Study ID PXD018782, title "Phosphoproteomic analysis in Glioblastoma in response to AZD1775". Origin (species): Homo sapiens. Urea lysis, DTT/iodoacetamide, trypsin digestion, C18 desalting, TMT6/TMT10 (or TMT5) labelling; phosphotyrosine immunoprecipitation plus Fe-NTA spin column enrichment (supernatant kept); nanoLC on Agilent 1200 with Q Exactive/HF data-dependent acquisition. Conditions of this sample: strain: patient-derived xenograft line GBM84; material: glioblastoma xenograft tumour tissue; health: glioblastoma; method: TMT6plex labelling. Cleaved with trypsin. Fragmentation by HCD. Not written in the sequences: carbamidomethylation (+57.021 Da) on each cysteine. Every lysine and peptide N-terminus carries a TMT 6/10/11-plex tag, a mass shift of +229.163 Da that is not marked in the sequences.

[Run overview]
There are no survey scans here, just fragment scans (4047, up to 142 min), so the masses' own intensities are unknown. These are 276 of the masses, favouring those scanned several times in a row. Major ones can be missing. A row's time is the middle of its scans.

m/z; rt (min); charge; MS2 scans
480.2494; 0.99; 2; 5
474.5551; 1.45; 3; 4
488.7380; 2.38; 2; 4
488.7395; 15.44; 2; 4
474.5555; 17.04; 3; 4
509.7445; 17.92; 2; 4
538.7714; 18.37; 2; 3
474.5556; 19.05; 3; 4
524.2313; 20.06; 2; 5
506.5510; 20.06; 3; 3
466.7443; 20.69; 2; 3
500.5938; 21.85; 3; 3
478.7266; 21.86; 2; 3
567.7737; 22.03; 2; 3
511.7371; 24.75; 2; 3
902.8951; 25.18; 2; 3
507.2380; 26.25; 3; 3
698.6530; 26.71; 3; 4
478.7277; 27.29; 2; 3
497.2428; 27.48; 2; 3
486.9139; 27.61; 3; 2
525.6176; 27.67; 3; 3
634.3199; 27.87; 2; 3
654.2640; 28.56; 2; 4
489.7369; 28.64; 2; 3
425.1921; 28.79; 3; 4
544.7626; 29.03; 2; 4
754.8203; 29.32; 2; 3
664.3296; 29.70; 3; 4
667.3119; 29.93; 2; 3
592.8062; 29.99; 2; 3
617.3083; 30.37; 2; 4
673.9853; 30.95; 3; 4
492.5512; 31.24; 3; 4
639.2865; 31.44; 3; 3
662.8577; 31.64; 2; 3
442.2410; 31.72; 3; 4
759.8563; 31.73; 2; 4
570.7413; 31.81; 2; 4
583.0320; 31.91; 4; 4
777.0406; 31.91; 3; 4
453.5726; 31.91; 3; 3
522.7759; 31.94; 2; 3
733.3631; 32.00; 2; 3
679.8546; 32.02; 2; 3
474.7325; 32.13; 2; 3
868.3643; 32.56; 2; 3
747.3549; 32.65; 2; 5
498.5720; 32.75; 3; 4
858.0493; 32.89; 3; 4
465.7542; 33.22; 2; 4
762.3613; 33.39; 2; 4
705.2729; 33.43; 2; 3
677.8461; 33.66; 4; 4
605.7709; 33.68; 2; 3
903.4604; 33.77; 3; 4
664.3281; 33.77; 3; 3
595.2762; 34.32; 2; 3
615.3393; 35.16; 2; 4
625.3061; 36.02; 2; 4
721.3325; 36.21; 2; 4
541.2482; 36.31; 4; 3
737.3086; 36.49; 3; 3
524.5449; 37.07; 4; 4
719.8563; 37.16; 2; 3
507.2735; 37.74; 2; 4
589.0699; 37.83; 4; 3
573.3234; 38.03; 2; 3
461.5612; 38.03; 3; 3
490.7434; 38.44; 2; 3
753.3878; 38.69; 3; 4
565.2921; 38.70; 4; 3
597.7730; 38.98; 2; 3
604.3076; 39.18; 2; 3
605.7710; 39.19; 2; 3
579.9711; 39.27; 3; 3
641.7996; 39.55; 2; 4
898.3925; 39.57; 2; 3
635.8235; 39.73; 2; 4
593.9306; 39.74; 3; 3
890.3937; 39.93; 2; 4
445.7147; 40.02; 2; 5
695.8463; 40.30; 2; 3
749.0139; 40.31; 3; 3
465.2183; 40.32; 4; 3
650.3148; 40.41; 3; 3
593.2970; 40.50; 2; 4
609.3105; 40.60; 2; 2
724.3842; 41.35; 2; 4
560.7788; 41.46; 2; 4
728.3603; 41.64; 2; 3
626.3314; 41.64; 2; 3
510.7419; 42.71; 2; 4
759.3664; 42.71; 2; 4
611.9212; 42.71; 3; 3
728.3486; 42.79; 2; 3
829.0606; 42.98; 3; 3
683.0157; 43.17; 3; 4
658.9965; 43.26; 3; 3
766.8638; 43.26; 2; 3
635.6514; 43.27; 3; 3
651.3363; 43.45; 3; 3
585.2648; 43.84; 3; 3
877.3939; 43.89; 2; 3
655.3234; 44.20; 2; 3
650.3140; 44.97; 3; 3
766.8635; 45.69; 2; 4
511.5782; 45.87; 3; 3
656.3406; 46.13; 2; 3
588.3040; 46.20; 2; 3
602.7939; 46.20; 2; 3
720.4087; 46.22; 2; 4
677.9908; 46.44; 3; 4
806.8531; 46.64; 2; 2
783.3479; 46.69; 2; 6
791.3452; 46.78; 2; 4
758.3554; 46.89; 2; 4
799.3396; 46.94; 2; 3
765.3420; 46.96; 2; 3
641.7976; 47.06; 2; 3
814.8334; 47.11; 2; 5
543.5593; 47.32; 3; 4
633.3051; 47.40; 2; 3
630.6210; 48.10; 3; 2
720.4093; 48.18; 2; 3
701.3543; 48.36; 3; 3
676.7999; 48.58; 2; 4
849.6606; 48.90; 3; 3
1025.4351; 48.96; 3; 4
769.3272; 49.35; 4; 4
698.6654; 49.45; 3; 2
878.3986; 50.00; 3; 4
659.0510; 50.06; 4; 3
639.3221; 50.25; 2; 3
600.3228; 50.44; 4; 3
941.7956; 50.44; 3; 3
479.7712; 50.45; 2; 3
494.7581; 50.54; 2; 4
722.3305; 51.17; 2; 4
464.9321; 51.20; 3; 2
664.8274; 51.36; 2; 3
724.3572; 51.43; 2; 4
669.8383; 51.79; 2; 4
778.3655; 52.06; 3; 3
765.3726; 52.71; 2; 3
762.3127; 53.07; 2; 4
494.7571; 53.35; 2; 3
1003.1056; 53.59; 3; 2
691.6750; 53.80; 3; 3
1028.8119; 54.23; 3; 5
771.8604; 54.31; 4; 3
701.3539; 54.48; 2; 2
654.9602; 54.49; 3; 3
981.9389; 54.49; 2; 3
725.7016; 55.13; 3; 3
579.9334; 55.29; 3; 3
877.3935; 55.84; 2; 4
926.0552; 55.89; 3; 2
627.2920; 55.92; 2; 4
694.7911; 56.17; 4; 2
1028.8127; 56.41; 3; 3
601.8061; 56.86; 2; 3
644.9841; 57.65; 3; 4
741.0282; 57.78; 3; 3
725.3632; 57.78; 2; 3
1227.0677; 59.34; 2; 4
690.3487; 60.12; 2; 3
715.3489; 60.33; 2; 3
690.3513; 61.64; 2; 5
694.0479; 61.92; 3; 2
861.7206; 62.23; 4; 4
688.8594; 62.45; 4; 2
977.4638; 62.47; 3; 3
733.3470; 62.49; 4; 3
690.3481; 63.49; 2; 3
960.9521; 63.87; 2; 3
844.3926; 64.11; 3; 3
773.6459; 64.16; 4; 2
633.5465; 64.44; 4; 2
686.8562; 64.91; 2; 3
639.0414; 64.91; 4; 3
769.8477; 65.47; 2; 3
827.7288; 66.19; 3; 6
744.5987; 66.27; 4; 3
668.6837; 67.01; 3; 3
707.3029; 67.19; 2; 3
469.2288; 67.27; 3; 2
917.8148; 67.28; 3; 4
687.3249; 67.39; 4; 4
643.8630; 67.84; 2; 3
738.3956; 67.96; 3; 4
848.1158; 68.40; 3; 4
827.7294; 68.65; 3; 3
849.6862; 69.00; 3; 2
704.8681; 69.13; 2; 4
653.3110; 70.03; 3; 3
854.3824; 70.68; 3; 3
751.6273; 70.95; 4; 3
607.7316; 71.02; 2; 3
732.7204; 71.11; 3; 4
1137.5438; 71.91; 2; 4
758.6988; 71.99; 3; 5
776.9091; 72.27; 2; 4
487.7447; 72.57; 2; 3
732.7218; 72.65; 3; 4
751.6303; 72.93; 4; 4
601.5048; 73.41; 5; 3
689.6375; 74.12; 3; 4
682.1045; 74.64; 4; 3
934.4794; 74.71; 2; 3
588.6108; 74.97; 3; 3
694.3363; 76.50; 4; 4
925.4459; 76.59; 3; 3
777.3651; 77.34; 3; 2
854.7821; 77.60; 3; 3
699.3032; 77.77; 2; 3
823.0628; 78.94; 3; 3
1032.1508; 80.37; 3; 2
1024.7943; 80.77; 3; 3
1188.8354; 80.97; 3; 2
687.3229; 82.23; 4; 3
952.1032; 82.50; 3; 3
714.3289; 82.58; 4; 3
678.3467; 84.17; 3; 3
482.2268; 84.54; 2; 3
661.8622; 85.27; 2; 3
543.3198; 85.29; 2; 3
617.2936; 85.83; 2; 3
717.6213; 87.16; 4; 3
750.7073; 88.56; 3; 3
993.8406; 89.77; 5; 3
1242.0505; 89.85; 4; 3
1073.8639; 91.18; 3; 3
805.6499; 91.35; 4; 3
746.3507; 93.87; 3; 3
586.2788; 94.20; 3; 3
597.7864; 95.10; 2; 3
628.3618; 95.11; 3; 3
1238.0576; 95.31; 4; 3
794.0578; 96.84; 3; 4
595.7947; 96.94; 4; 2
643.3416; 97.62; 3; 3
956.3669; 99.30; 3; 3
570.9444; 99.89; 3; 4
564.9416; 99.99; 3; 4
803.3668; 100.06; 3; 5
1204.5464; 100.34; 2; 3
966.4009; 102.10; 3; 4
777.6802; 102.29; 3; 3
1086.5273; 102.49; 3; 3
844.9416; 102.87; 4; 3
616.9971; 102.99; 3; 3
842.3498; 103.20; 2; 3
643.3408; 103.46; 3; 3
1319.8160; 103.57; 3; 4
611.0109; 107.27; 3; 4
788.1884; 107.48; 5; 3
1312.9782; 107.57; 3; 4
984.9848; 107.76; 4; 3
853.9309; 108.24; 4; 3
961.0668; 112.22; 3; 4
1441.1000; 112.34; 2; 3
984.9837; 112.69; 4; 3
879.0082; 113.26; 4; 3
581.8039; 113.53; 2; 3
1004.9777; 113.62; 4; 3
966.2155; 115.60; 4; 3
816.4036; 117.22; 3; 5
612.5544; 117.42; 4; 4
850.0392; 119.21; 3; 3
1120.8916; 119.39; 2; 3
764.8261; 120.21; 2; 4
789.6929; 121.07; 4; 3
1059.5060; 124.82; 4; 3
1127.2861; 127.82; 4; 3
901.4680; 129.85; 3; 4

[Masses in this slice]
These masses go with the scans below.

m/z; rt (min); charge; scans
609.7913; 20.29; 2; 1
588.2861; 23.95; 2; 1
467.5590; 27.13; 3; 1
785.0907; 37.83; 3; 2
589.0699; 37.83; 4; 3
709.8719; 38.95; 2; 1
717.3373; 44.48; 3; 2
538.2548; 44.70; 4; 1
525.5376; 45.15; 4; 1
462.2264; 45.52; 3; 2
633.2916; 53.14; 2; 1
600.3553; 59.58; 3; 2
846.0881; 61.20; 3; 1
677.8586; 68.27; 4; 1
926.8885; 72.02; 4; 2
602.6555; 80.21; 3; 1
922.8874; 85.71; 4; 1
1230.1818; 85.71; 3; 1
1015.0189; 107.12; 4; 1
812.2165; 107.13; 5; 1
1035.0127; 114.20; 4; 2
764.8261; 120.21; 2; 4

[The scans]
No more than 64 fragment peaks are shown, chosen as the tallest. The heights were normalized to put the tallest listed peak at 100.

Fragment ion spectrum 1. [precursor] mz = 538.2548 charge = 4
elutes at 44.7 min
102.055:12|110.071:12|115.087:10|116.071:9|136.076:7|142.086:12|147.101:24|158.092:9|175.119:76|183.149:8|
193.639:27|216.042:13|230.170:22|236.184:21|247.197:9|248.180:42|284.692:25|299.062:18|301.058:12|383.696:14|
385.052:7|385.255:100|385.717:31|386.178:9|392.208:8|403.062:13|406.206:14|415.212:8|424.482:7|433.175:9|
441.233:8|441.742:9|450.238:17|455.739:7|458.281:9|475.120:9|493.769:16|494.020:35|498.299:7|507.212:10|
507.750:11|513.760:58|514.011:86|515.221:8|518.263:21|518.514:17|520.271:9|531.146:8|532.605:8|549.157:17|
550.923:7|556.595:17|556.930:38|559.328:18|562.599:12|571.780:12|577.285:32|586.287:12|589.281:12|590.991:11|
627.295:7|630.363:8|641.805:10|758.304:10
Best match: RIS[Phospho]Y[Phospho]VQDENRDPIR - firm
Peak labels:
- 175.119: y1
- 385.255: y3
- 385.717: y6^2+
- 450.238: y7^2+
- 507.750: y8^2+
- 571.780: y9^2+
- 193.639: b1^2+
- 158.092: y1-NH3
- 441.233: y7-H2O^2+
- 284.692: b3-H3PO4^2+
- 406.206: b4-H3PO4^2+
- 455.739: b5-H3PO4^2+
- 577.285: b7-H3PO4^2+
- 641.805: b8-H3PO4^2+
- 513.760: precursor-H3PO4^4+
- 386.178: NRD internal
- 515.221: DENR internal
- 102.055: E immonium
- 136.076: Y immonium
- 216.042: Y(ph) immonium
- 230.170: tag ion
- 514.011: precursor-H3PO4^4+ iso1

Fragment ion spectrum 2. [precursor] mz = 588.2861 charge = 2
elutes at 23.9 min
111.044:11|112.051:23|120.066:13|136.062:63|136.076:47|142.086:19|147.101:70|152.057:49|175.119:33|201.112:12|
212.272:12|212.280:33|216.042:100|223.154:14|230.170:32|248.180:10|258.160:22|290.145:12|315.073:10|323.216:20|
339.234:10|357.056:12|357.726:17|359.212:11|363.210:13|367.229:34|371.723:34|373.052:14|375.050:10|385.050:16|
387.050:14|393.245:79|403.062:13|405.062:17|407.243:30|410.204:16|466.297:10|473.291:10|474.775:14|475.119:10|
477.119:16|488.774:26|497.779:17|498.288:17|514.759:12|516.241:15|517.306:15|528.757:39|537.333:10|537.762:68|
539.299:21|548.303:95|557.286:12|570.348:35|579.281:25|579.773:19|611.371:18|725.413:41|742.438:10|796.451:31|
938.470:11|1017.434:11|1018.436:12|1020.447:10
Best match: ERLNAY[Phospho]T - good
Peak labels:
- 120.066: y1
- 359.212: b1
- 742.438: b4
- 371.723: b4^2+
- 407.243: b5^2+
- 528.757: b6^2+
- 498.288: b2-NH3
- 611.371: b3-NH3
- 725.413: b4-NH3
- 363.210: b4-NH3^2+
- 796.451: b5-NH3
- 539.299: precursor-H3PO4^2+
- 579.281: precursor-H2O^2+
- 579.773: precursor-NH3^2+
- 136.076: Y immonium
- 216.042: Y(ph) immonium
- 230.170: tag ion

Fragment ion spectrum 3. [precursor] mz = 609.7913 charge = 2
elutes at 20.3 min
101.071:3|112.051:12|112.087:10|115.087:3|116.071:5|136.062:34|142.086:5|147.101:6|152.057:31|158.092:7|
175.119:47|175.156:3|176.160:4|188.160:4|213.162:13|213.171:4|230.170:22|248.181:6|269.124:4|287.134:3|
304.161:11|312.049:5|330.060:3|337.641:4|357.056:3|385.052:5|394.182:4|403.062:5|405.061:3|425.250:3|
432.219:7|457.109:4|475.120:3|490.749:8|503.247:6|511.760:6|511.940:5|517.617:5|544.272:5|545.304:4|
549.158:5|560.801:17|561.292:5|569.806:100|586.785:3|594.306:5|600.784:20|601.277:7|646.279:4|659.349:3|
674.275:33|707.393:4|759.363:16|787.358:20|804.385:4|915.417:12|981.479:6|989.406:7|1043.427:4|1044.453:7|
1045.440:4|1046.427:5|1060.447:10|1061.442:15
Best match: SY[Phospho]NLQER - firm
Peak labels:
- 175.119: y1
- 304.161: y2
- 432.219: y3
- 545.304: y4
- 659.349: y5
- 674.275: b3
- 787.358: b4
- 915.417: b5
- 1044.453: b6
- 158.092: y1-NH3
- 287.134: y2-NH3
- 646.279: a3
- 759.363: a4
- 560.801: precursor-H3PO4^2+
- 600.784: precursor-H2O^2+
- 601.277: precursor-NH3^2+
- 101.071: Q immonium
- 112.087: R-NH3 immonium
- 230.170: tag ion

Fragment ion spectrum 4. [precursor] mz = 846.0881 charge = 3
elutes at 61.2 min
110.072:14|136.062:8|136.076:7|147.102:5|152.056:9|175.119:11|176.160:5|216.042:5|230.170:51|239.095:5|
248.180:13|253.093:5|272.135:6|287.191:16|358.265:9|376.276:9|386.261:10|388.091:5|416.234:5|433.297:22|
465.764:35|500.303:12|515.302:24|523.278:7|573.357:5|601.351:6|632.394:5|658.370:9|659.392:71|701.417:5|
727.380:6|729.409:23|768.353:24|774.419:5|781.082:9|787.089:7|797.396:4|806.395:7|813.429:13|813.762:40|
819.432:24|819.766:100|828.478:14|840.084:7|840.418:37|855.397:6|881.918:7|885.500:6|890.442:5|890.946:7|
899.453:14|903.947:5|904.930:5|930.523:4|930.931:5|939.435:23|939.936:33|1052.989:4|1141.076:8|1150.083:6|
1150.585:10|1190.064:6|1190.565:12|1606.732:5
Best match: GVNTGAVGSY[Phospho]IYDRDPEGK - fair; else GVNTGAVGSYIY[Phospho]DRDPEGK - speculative
The site of the modification is ambiguous.
Peak labels, taking the likeliest candidate:
- 376.276: y1
- 433.297: y2
- 659.392: y4
- 774.419: y5
- 930.523: y6
- 465.764: y6^2+
- 523.278: y7^2+
- 287.191: b1
- 386.261: b2
- 500.303: b3
- 601.351: b4
- 658.370: b5
- 729.409: b6
- 828.478: b7
- 885.500: b8
- 1606.732: b13
- 881.918: b14^2+
- 939.435: b15^2+
- 358.265: a2
- 573.357: a4
- 701.417: a6
- 813.429: precursor-H3PO4^3+
- 840.084: precursor-H2O^3+
- 840.418: precursor-NH3^3+
- 272.135: DR internal
- 388.091: GSY[Phospho] internal
- 136.076: Y immonium
- 216.042: Y(ph) immonium
- 230.170: tag ion
- 939.936: b15^2+ iso1

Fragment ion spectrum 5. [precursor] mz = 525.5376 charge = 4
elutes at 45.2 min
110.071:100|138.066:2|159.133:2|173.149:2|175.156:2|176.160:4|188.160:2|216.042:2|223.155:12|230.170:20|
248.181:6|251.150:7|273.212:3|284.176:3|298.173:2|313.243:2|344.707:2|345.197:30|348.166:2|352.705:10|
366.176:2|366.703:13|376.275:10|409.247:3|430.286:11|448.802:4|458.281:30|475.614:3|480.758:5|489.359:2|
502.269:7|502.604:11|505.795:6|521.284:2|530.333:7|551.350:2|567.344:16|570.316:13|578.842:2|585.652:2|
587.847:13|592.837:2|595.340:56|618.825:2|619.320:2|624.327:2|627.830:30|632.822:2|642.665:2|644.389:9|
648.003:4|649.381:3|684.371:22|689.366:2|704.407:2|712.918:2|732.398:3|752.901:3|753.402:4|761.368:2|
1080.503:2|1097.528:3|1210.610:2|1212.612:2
Best match: DIHHIDY[Phospho]YKK - good
Peak labels:
- 376.275: y1
- 448.802: y3^2+
- 570.316: y4^2+
- 627.830: y5^2+
- 684.371: y6^2+
- 752.901: y7^2+
- 502.269: y7^3+
- 585.652: y9^3+
- 345.197: b1
- 458.281: b2
- 595.340: b3
- 298.173: b3^2+
- 732.398: b4
- 366.703: b4^2+
- 480.758: b6^2+
- 618.825: y5-H2O^2+
- 619.320: y5-NH3^2+
- 430.286: a2
- 567.344: a3
- 704.407: a4
- 521.284: precursor-NH3^4+
- 223.155: IH-CO internal
- 251.150: IH internal
- 366.176: HID internal
- 110.071: H immonium
- 216.042: Y(ph) immonium
- 230.170: tag ion
- 502.604: y7^3+ iso1
- 753.402: y7^2+ iso1

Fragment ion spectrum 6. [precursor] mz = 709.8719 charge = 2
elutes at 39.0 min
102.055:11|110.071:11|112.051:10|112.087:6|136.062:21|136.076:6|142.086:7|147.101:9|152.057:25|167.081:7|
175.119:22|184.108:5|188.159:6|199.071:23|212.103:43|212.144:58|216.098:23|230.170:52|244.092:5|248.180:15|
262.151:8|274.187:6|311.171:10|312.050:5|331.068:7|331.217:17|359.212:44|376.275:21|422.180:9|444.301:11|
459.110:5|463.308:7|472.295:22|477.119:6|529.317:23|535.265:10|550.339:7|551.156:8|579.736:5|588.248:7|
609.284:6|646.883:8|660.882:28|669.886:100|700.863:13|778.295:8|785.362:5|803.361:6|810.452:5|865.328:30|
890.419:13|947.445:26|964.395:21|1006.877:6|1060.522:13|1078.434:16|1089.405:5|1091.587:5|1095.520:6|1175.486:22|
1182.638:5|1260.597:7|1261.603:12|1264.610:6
Best match: ELGPY[Phospho]SSK - firm
Peak labels:
- 376.275: y1
- 463.308: y2
- 550.339: y3
- 890.419: y5
- 947.445: y6
- 1060.522: y7
- 359.212: b1
- 472.295: b2
- 529.317: b3
- 331.217: a1
- 444.301: a2
- 660.882: precursor-H3PO4^2+
- 700.863: precursor-H2O^2+
- 102.055: E immonium
- 136.076: Y immonium
- 230.170: tag ion

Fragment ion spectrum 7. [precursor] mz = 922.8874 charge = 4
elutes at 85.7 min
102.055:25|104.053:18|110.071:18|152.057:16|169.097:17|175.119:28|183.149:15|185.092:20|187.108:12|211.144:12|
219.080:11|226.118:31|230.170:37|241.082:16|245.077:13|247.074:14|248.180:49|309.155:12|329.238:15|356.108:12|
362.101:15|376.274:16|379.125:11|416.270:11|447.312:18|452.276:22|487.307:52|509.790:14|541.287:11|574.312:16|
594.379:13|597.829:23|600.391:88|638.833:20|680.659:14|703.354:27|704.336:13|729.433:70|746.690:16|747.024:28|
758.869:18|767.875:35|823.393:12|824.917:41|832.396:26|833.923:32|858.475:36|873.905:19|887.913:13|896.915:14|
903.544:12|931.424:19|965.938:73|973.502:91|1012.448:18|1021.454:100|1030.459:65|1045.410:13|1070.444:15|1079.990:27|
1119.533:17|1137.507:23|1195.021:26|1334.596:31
Best match: VSALEEDMDDVES[Phospho]S[Phospho]EEEEEEDEKLER - firm
Peak labels:
- 175.119: y1
- 903.544: y5
- 452.276: y5^2+
- 509.790: y6^2+
- 574.312: y7^2+
- 638.833: y8^2+
- 703.354: y9^2+
- 767.875: y10^2+
- 832.396: y11^2+
- 896.915: y12^2+
- 329.238: b1
- 416.270: b2
- 487.307: b3
- 600.391: b4
- 729.433: b5
- 858.475: b6
- 973.502: b7
- 1334.596: b10
- 758.869: y10-H2O^2+
- 823.393: y11-H2O^2+
- 887.913: y12-H2O^2+
- 931.424: y13-H3PO4^2+
- 219.080: DM-CO internal
- 245.077: ED internal
- 247.074: DM internal
- 362.101: DMD internal
- 102.055: E immonium
- 104.053: M immonium
- 230.170: tag ion

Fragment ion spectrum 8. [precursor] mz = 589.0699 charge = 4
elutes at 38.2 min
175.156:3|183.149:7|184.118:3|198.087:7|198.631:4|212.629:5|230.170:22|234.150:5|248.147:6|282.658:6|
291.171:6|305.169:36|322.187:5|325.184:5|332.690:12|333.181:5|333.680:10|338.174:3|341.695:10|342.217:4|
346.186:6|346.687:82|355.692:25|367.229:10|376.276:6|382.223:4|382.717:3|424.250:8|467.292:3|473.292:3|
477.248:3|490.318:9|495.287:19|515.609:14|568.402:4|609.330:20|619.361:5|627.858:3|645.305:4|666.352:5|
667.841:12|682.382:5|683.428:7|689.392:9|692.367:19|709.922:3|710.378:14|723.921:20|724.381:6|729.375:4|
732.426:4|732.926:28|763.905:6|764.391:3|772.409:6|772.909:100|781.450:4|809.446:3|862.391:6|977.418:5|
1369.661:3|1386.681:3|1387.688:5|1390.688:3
Best match: HGANTVPIKDY[Phospho]ENK - firm
Peak labels:
- 376.276: y1
- 490.318: y2
- 619.361: y3
- 862.391: y4
- 977.418: y5
- 667.841: y6^2+
- 724.381: y7^2+
- 772.909: y8^2+
- 515.609: y8^3+
- 367.229: b1
- 184.118: b1^2+
- 424.250: b2
- 212.629: b2^2+
- 495.287: b3
- 248.147: b3^2+
- 609.330: b4
- 305.169: b4^2+
- 710.378: b5
- 355.692: b5^2+
- 809.446: b6
- 473.292: y2-NH3
- 763.905: y8-H2O^2+
- 764.391: y8-NH3^2+
- 692.367: b5-H2O
- 346.687: b5-H2O^2+
- 467.292: a3
- 682.382: a5
- 781.450: a6
- 568.402: PIK internal
- 683.428: PIKD internal
- 230.170: tag ion

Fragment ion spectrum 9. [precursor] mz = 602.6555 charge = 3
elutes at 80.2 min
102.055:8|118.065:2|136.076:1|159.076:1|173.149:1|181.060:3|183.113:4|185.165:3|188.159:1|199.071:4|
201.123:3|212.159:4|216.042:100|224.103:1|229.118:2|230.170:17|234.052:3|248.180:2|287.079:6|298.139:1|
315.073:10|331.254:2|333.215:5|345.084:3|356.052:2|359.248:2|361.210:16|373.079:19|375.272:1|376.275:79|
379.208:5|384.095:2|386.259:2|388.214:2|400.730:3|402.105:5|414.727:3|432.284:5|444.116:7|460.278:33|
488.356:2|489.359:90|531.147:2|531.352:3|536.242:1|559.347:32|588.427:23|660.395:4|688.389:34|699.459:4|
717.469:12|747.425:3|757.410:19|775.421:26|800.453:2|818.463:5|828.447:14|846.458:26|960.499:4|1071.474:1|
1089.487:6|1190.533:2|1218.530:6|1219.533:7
Best match: MVVESAY[Phospho]EVIK - firm
Peak labels:
- 376.275: y1
- 489.359: y2
- 588.427: y3
- 717.469: y4
- 960.499: y5
- 361.210: b1
- 460.278: b2
- 559.347: b3
- 688.389: b4
- 775.421: b5
- 846.458: b6
- 1089.487: b7
- 1218.530: b8
- 359.248: y1-NH3
- 699.459: y4-H2O
- 757.410: b5-H2O
- 828.447: b6-H2O
- 1071.474: b7-H2O
- 333.215: a1
- 432.284: a2
- 531.352: a3
- 660.395: a4
- 747.425: a5
- 818.463: a6
- 1190.533: a8
- 159.076: SA internal
- 201.123: VE-CO internal
- 229.118: VE internal
- 287.079: AY[Phospho]-CO internal
- 315.073: AY[Phospho] internal
- 345.084: Y[Phospho]E-CO internal
- 373.079: Y[Phospho]E internal
- 384.095: SAY[Phospho]-H2O internal
- 402.105: SAY[Phospho] internal
- 444.116: AY[Phospho]E internal
- 531.147: ESAY[Phospho] internal
- 102.055: E immonium
- 136.076: Y immonium
- 216.042: Y(ph) immonium
- 230.170: tag ion
- 1219.533: b8 iso1

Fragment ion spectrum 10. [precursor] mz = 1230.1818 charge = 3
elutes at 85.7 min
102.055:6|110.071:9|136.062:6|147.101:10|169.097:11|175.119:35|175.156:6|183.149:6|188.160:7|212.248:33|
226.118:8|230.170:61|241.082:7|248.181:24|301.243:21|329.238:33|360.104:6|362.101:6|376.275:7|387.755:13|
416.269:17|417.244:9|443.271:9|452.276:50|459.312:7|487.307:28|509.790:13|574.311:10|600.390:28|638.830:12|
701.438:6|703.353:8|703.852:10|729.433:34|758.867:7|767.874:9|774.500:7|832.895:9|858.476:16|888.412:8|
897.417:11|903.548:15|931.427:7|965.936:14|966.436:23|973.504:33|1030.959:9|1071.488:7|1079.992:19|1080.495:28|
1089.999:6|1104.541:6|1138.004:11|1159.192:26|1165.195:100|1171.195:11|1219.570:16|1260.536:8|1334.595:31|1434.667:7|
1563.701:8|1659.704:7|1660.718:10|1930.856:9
The same neutral mass as scan 7, at another charge and at about the same time. The peaks in common include scan 7's y1, y5, y5^2+, y6^2+, y7^2+, y8^2+, y9^2+ and y10^2+.
Best match: VSALEEDMDDVES[Phospho]S[Phospho]EEEEEEDEKLER - firm
Peak labels:
- 175.119: y1
- 417.244: y3
- 774.500: y4
- 387.755: y4^2+
- 903.548: y5
- 452.276: y5^2+
- 509.790: y6^2+
- 574.311: y7^2+
- 638.830: y8^2+
- 703.353: y9^2+
- 767.874: y10^2+
- 329.238: b1
- 416.269: b2
- 487.307: b3
- 600.390: b4
- 729.433: b5
- 858.476: b6
- 973.504: b7
- 1104.541: b8
- 1219.570: b9
- 1334.595: b10
- 443.271: y5-H2O^2+
- 758.867: y10-H2O^2+
- 888.412: y12-NH3^2+
- 931.427: y13-H3PO4^2+
- 301.243: a1
- 459.312: a3
- 701.438: a5
- 362.101: DMD internal
- 102.055: E immonium
- 230.170: tag ion
- 703.852: y9^2+ iso1

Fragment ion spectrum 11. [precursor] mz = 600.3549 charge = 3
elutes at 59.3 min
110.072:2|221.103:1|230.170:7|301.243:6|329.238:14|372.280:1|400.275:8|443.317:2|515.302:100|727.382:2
Best match: no peptide assigned

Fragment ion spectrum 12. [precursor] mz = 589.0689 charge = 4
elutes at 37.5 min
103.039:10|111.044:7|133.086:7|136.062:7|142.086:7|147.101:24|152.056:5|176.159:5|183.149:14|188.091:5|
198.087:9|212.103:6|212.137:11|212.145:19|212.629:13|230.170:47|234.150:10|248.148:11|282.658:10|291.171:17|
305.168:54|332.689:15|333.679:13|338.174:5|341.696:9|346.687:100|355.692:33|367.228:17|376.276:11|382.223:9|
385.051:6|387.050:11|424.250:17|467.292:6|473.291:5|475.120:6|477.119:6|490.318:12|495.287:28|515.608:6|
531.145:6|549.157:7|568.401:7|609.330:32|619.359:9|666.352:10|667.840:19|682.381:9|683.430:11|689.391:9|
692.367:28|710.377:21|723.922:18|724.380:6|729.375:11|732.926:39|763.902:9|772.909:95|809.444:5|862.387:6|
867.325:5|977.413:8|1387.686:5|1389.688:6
Same precursor as scan 8. The peaks in common include scan 8's y2, y3, y4, y5, y6^2+, y7^2+, y8^2+ and y8^3+.
Best match: HGANTVPIKDY[Phospho]ENK - firm
Peak labels:
- 376.276: y1
- 490.318: y2
- 619.359: y3
- 862.387: y4
- 977.413: y5
- 667.840: y6^2+
- 724.380: y7^2+
- 772.909: y8^2+
- 515.608: y8^3+
- 367.228: b1
- 424.250: b2
- 212.629: b2^2+
- 495.287: b3
- 248.148: b3^2+
- 609.330: b4
- 305.168: b4^2+
- 710.377: b5
- 355.692: b5^2+
- 809.444: b6
- 473.291: y2-NH3
- 763.902: y8-H2O^2+
- 692.367: b5-H2O
- 346.687: b5-H2O^2+
- 467.292: a3
- 682.381: a5
- 568.401: PIK internal
- 683.430: PIKD internal
- 230.170: tag ion

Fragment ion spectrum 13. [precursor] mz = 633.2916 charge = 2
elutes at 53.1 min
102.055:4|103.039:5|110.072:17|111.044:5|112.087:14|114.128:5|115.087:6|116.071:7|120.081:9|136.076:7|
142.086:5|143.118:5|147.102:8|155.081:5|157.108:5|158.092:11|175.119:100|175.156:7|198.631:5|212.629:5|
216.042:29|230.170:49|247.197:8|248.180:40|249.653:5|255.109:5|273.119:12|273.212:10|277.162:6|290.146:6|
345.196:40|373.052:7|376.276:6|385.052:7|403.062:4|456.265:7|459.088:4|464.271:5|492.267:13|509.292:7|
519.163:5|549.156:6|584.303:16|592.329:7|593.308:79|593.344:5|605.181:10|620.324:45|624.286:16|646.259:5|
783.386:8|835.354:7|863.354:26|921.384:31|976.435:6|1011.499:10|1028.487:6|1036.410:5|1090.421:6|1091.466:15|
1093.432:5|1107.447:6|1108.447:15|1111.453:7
Best match: DFQY[Phospho]IDR - firm
Peak labels:
- 175.119: y1
- 290.146: y2
- 646.259: y4
- 921.384: y6
- 345.196: b1
- 492.267: b2
- 620.324: b3
- 863.354: b4
- 976.435: b5
- 1091.466: b6
- 157.108: y1-H2O
- 158.092: y1-NH3
- 273.119: y2-NH3
- 464.271: a2
- 592.329: a3
- 835.354: a4
- 584.303: precursor-H3PO4^2+
- 624.286: precursor-H2O^2+
- 519.163: FQY[Phospho] internal
- 112.087: R-NH3 immonium
- 120.081: F immonium
- 136.076: Y immonium
- 216.042: Y(ph) immonium
- 230.170: tag ion

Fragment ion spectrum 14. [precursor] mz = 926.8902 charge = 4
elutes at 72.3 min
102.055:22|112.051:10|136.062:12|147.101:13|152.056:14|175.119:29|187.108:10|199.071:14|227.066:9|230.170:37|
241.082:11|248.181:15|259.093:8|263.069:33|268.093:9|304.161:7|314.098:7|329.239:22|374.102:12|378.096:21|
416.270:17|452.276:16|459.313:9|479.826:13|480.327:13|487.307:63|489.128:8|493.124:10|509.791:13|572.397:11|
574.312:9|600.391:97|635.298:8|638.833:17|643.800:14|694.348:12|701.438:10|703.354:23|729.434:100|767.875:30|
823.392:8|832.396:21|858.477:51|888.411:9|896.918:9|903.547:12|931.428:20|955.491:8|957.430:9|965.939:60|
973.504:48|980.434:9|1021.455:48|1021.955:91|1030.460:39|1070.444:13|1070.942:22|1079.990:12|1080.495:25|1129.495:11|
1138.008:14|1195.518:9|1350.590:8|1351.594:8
Against scan 10, the neutral mass is about 16.01 Da heavier. Shared peaks include scan 10's y1, y5, y5^2+, y6^2+, y7^2+, y8^2+, y9^2+ and y10^2+. Shifted by that mass: scan 10's b10 to 1350.590.
Best match: VSALEEDM[Oxidation]DDVES[Phospho]S[Phospho]EEEEEEDEKLER - firm
Peak labels:
- 175.119: y1
- 304.161: y2
- 903.547: y5
- 452.276: y5^2+
- 509.791: y6^2+
- 574.312: y7^2+
- 638.833: y8^2+
- 703.354: y9^2+
- 767.875: y10^2+
- 832.396: y11^2+
- 896.918: y12^2+
- 329.239: b1
- 416.270: b2
- 487.307: b3
- 600.391: b4
- 729.434: b5
- 858.477: b6
- 973.504: b7
- 1350.590: b10
- 694.348: y9-H2O^2+
- 823.392: y11-H2O^2+
- 888.411: y12-NH3^2+
- 931.428: y13-H3PO4^2+
- 955.491: b7-H2O
- 459.313: a3
- 572.397: a4
- 701.438: a5
- 241.082: EE-H2O internal
- 259.093: EE internal
- 263.069: DM[Oxidation] internal
- 378.096: DM[Oxidation]D internal
- 493.124: DM[Oxidation]DD internal
- 102.055: E immonium
- 230.170: tag ion
- 1351.594: b10 iso1

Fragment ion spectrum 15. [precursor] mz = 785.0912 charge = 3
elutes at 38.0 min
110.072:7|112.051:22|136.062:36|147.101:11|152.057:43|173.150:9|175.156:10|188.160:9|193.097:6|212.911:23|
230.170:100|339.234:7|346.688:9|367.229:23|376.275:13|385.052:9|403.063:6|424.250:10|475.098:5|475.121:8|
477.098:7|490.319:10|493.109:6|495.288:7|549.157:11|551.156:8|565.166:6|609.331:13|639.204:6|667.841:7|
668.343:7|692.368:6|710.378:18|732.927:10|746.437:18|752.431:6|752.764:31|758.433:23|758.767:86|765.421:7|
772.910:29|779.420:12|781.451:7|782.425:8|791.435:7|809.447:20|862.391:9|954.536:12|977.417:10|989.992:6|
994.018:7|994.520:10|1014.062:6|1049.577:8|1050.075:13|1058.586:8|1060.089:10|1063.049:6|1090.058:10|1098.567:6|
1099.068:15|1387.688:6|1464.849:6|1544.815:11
Same neutral mass as scan 8, in a different charge state and at about the same time. Recurring here: scan 8's b5, b6, y1, y2, y4, y5, y6^2+ and y8^2+.
Best match: HGANTVPIKDY[Phospho]ENK - firm
Peak labels:
- 376.275: y1
- 490.319: y2
- 862.391: y4
- 977.417: y5
- 667.841: y6^2+
- 1544.815: y8
- 772.910: y8^2+
- 994.018: y13^2+
- 367.229: b1
- 424.250: b2
- 495.288: b3
- 609.331: b4
- 710.378: b5
- 809.447: b6
- 746.437: b10^2+
- 692.368: b5-H2O
- 346.688: b5-H2O^2+
- 791.435: b6-H2O
- 339.234: a1
- 781.451: a6
- 752.431: precursor-H3PO4^3+
- 779.420: precursor-NH3^3+
- 110.072: H immonium
- 230.170: tag ion
- 668.343: y6^2+ iso1
- 994.520: y13^2+ iso1

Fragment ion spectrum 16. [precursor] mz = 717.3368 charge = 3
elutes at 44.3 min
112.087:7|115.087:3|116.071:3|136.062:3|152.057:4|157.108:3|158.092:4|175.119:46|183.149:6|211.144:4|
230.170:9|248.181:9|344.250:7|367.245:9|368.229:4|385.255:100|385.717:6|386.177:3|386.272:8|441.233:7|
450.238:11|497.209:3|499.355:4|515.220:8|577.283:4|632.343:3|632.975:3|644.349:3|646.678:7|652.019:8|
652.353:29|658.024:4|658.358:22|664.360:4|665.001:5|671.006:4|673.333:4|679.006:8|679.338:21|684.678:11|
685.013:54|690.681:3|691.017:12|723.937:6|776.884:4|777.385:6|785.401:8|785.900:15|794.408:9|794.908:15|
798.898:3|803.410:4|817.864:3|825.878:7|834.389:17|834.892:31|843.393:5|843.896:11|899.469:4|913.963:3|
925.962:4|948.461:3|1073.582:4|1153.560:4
Same neutral mass as scan 1, in a different charge state and at about the same time. The peaks in common include that scan's y1, y3, y6^2+ and y7^2+.
Best match: RIS[Phospho]Y[Phospho]VQDENRDPIR - firm
Peak labels:
- 175.119: y1
- 385.255: y3
- 385.717: y6^2+
- 899.469: y7
- 450.238: y7^2+
- 386.272: b1
- 499.355: b2
- 157.108: y1-H2O
- 158.092: y1-NH3
- 367.245: y3-H2O
- 368.229: y3-NH3
- 441.233: y7-H2O^2+
- 1153.560: b7-H3PO4
- 577.283: b7-H3PO4^2+
- 834.389: b11-H3PO4^2+
- 684.678: precursor-H3PO4^3+
- 386.177: NRD internal
- 515.220: DENR internal
- 112.087: R-NH3 immonium
- 230.170: tag ion
- 834.892: b11-H3PO4^2+ iso1

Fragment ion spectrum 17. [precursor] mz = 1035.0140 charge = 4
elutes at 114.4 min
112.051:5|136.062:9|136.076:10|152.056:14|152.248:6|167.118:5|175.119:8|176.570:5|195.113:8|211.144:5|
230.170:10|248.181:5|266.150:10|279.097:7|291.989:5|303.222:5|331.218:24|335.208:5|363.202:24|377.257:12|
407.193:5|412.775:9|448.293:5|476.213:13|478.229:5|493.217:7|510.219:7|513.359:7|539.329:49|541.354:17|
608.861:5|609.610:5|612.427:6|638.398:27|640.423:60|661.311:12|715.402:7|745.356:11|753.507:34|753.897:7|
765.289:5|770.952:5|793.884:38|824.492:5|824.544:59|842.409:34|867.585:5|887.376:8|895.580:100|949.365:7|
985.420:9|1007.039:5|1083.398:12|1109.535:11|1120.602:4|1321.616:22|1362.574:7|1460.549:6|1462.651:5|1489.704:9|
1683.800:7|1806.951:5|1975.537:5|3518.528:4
Best match: TPLVLAAPPPDSPPAEDVY[Phospho]DVPPPAPDLY[Phospho]DVPPGLR - fair; else TPLVLAAPPPDS[Phospho]PPAEDVYDVPPPAPDLY[Phospho]DVPPGLR - speculative
The site of the modification is ambiguous.
Peak labels, taking the likeliest candidate:
- 175.119: y1
- 539.329: y5
- 638.398: y6
- 1109.535: y9
- 1321.616: y11
- 661.311: y11^2+
- 1489.704: y13
- 745.356: y13^2+
- 793.884: y14^2+
- 1683.800: y15
- 842.409: y15^2+
- 331.218: b1
- 541.354: b3
- 640.423: b4
- 753.507: b5
- 824.544: b6
- 895.580: b7
- 303.222: a1
- 513.359: a3
- 612.427: a4
- 867.585: a7
- 167.118: PP-CO internal
- 195.113: PP internal
- 211.144: PL internal
- 266.150: APP internal
- 363.202: APPP internal
- 407.193: PPPD internal
- 478.229: PPAPD internal
- 510.219: PPAED internal
- 136.076: Y immonium
- 230.170: tag ion

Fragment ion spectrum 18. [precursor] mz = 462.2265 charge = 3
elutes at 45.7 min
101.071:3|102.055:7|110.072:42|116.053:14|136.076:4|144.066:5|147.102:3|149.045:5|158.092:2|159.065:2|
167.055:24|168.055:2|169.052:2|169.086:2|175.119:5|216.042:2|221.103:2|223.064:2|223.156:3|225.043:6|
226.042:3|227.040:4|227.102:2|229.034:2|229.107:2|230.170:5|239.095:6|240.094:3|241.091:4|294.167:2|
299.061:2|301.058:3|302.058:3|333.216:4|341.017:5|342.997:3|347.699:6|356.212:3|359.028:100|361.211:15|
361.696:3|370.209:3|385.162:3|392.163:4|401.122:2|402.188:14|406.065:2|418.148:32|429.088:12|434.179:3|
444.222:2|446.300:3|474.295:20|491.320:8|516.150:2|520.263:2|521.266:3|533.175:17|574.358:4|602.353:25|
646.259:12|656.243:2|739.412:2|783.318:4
Best match: MLQHIDY[Phospho]R - firm
Peak labels:
- 175.119: y1
- 418.148: y2
- 533.175: y3
- 646.259: y4
- 783.318: y5
- 392.163: y5^2+
- 361.211: b1
- 474.295: b2
- 602.353: b3
- 739.412: b4
- 370.209: b4^2+
- 158.092: y1-NH3
- 401.122: y2-NH3
- 516.150: y3-NH3
- 361.696: b4-NH3^2+
- 333.216: a1
- 446.300: a2
- 574.358: a3
- 101.071: Q immonium
- 110.072: H immonium
- 136.076: Y immonium
- 216.042: Y(ph) immonium
- 230.170: tag ion

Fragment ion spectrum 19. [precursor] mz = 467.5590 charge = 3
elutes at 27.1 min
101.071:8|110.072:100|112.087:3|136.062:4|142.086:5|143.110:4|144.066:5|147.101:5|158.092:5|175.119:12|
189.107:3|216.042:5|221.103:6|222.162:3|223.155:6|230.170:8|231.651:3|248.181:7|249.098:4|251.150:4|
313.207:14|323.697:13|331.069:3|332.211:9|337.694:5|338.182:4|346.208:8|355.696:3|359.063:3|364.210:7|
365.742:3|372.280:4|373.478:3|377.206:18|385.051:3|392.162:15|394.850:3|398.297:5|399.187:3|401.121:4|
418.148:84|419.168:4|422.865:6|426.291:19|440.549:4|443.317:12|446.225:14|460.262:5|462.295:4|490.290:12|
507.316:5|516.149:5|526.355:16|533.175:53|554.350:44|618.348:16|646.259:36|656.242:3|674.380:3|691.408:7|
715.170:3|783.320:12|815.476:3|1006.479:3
Compared with scan 18, this peptide measures about 16.00 Da heavier. Recurring here: scan 18's y1, y2, y3, y4, y5 and y5^2+. Shifted by that mass: that scan's b1 to 377.206, b2 to 490.290, b3 to 618.348.
Best match: M[Oxidation]LQHIDY[Phospho]R - firm
Peak labels:
- 175.119: y1
- 418.148: y2
- 533.175: y3
- 646.259: y4
- 783.320: y5
- 392.162: y5^2+
- 377.206: b1
- 490.290: b2
- 618.348: b3
- 158.092: y1-NH3
- 401.121: y2-NH3
- 516.149: y3-NH3
- 426.291: b2-CH4SO
- 554.350: b3-CH4SO
- 691.408: b4-CH4SO
- 462.295: a2
- 446.225: precursor-CH4SO^3+
- 223.155: HI-CO internal
- 251.150: HI internal
- 331.069: DY[Phospho]-CO internal
- 359.063: DY[Phospho] internal
- 101.071: Q immonium
- 110.072: H immonium
- 112.087: R-NH3 immonium
- 216.042: Y(ph) immonium
- 230.170: tag ion

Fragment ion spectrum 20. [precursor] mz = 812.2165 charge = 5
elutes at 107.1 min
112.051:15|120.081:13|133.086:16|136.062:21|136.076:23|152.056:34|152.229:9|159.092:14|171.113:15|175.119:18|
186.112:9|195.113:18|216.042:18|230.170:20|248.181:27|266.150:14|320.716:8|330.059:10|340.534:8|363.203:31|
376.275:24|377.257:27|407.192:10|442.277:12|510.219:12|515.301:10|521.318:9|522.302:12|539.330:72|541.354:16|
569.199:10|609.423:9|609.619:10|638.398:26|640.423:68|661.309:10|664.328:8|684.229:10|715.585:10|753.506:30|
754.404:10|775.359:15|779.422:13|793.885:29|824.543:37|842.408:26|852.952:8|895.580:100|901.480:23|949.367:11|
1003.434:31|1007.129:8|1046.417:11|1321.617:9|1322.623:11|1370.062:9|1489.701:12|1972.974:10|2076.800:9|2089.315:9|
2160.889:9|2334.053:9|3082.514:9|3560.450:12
Best match: TPLVLAAPPPDSPPAEDVYDVPPPAPDLY[Phospho]DVPPGLR - good
Peak labels:
- 175.119: y1
- 442.277: y4
- 539.330: y5
- 638.398: y6
- 1321.617: y11
- 661.309: y11^2+
- 1489.701: y13
- 793.885: y14^2+
- 842.408: y15^2+
- 541.354: b3
- 640.423: b4
- 753.506: b5
- 824.543: b6
- 895.580: b7
- 522.302: y5-NH3
- 171.113: GL internal
- 195.113: PP internal
- 266.150: APP internal
- 363.203: APPP internal
- 407.192: PPPD internal
- 510.219: PPAED internal
- 569.199: PDLY[Phospho] internal
- 684.229: PDLY[Phospho]D internal
- 136.076: Y immonium
- 216.042: Y(ph) immonium
- 230.170: tag ion
- 1322.623: y11 iso1

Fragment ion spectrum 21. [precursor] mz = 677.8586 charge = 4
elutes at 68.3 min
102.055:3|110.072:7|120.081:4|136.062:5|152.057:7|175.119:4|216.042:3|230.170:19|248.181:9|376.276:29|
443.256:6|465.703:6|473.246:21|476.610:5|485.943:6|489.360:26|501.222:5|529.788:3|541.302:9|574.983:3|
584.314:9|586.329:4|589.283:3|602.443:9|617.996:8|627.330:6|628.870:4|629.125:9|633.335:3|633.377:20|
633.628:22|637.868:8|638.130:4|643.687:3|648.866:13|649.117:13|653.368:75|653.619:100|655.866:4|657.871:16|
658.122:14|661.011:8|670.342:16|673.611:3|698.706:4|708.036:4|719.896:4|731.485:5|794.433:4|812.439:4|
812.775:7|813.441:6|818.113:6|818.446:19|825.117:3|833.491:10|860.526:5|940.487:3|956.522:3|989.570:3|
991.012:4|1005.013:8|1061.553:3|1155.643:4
Best match: Y[Phospho]KDIIRQPS[Phospho]EEEIIK - good
Peak labels:
- 376.276: y1
- 489.360: y2
- 602.443: y3
- 731.485: y4
- 860.526: y5
- 989.570: y6
- 473.246: b3^2+
- 529.788: b4^2+
- 586.329: b5^2+
- 443.256: b6^3+
- 485.943: b7^3+
- 1155.643: y8-H3PO4
- 833.491: y12-H3PO4^2+
- 655.866: b6-NH3^2+
- 719.896: b7-NH3^2+
- 940.487: b11-H3PO4^2+
- 1005.013: b12-H3PO4^2+
- 1061.553: b13-H3PO4^2+
- 653.368: precursor-H3PO4^4+
- 673.611: precursor-NH3^4+
- 501.222: EEEI internal
- 102.055: E immonium
- 216.042: Y(ph) immonium
- 230.170: tag ion
- 653.619: precursor-H3PO4^4+ iso1

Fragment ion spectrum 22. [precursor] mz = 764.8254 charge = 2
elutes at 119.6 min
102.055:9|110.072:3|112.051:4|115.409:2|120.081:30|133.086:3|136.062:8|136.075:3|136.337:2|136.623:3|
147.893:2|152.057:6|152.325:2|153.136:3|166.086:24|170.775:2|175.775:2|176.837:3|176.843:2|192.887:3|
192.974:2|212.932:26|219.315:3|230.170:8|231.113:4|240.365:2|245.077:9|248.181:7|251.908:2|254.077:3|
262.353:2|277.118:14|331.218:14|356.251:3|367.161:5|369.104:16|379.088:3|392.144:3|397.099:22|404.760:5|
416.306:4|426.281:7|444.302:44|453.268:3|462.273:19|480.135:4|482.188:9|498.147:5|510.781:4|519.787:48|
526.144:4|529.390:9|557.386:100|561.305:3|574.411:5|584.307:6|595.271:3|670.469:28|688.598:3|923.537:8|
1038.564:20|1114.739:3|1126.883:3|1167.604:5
Best match: TLLLS[Phospho]S[Phospho]DDEF - firm
Peak labels:
- 166.086: y1
- 331.218: b1
- 444.302: b2
- 557.386: b3
- 670.469: b4
- 277.118: y2-H2O
- 392.144: y3-H2O
- 416.306: a2
- 529.390: a3
- 245.077: DE internal
- 102.055: E immonium
- 120.081: F immonium
- 230.170: tag ion

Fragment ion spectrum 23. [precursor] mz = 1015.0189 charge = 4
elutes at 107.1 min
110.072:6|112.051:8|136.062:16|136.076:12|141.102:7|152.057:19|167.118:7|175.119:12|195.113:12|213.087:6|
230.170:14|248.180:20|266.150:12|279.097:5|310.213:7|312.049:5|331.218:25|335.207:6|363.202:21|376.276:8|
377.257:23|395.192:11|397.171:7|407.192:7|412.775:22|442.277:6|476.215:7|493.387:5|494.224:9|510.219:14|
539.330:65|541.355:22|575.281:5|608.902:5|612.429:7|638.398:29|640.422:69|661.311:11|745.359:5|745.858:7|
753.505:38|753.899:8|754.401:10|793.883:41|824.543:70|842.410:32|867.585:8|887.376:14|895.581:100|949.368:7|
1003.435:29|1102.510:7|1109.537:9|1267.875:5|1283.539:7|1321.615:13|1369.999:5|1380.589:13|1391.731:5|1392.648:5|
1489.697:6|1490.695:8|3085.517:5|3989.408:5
Same neutral mass as scan 20, at another charge and at about the same time. Recurring here: that scan's y4, y5, y6, y11, y11^2+, y13, y14^2+ and y15^2+.
Best match: TPLVLAAPPPDSPPAEDVYDVPPPAPDLY[Phospho]DVPPGLR - good
Peak labels:
- 175.119: y1
- 442.277: y4
- 539.330: y5
- 638.398: y6
- 1109.537: y9
- 1321.615: y11
- 661.311: y11^2+
- 1392.648: y12
- 1489.697: y13
- 745.359: y13^2+
- 793.883: y14^2+
- 842.410: y15^2+
- 331.218: b1
- 541.355: b3
- 640.422: b4
- 753.505: b5
- 824.543: b6
- 895.581: b7
- 612.429: a4
- 867.585: a7
- 167.118: PP-CO internal
- 195.113: PP internal
- 213.087: PD internal
- 266.150: APP internal
- 279.097: YD internal
- 310.213: PLV internal
- 363.202: APPP internal
- 395.192: PPAE internal
- 397.171: PPDS internal
- 407.192: PPPD internal
- 494.224: PPPDS internal
- 510.219: PPAED internal
- 575.281: PPPAPD internal
- 136.076: Y immonium
- 230.170: tag ion
- 745.858: y13^2+ iso1
- 1490.695: y13 iso1

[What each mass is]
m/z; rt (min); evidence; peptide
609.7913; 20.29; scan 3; SY[Phospho]NLQER
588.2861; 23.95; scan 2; ERLNAY[Phospho]T
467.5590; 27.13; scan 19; M[Oxidation]LQHIDY[Phospho]R
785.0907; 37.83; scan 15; HGANTVPIKDY[Phospho]ENK
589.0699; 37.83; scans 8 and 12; HGANTVPIKDY[Phospho]ENK
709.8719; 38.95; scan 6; ELGPY[Phospho]SSK
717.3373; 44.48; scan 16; RIS[Phospho]Y[Phospho]VQDENRDPIR
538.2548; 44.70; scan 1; RIS[Phospho]Y[Phospho]VQDENRDPIR
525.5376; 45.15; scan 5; DIHHIDY[Phospho]YKK
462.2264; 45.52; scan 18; MLQHIDY[Phospho]R
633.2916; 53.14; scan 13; DFQY[Phospho]IDR
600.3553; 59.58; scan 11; unknown
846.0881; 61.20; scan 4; GVNTGAVGSY[Phospho]IYDRDPEGK (site uncertain)
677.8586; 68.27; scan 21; Y[Phospho]KDIIRQPS[Phospho]EEEIIK
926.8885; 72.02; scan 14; VSALEEDM[Oxidation]DDVES[Phospho]S[Phospho]EEEEEEDEKLER
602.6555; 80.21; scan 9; MVVESAY[Phospho]EVIK
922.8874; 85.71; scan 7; VSALEEDMDDVES[Phospho]S[Phospho]EEEEEEDEKLER
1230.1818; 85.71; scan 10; VSALEEDMDDVES[Phospho]S[Phospho]EEEEEEDEKLER
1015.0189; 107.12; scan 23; TPLVLAAPPPDSPPAEDVYDVPPPAPDLY[Phospho]DVPPGLR
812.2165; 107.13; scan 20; TPLVLAAPPPDSPPAEDVYDVPPPAPDLY[Phospho]DVPPGLR
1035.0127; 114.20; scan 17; TPLVLAAPPPDSPPAEDVY[Phospho]DVPPPAPDLY[Phospho]DVPPGLR (site uncertain)
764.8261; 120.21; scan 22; TLLLS[Phospho]S[Phospho]DDEF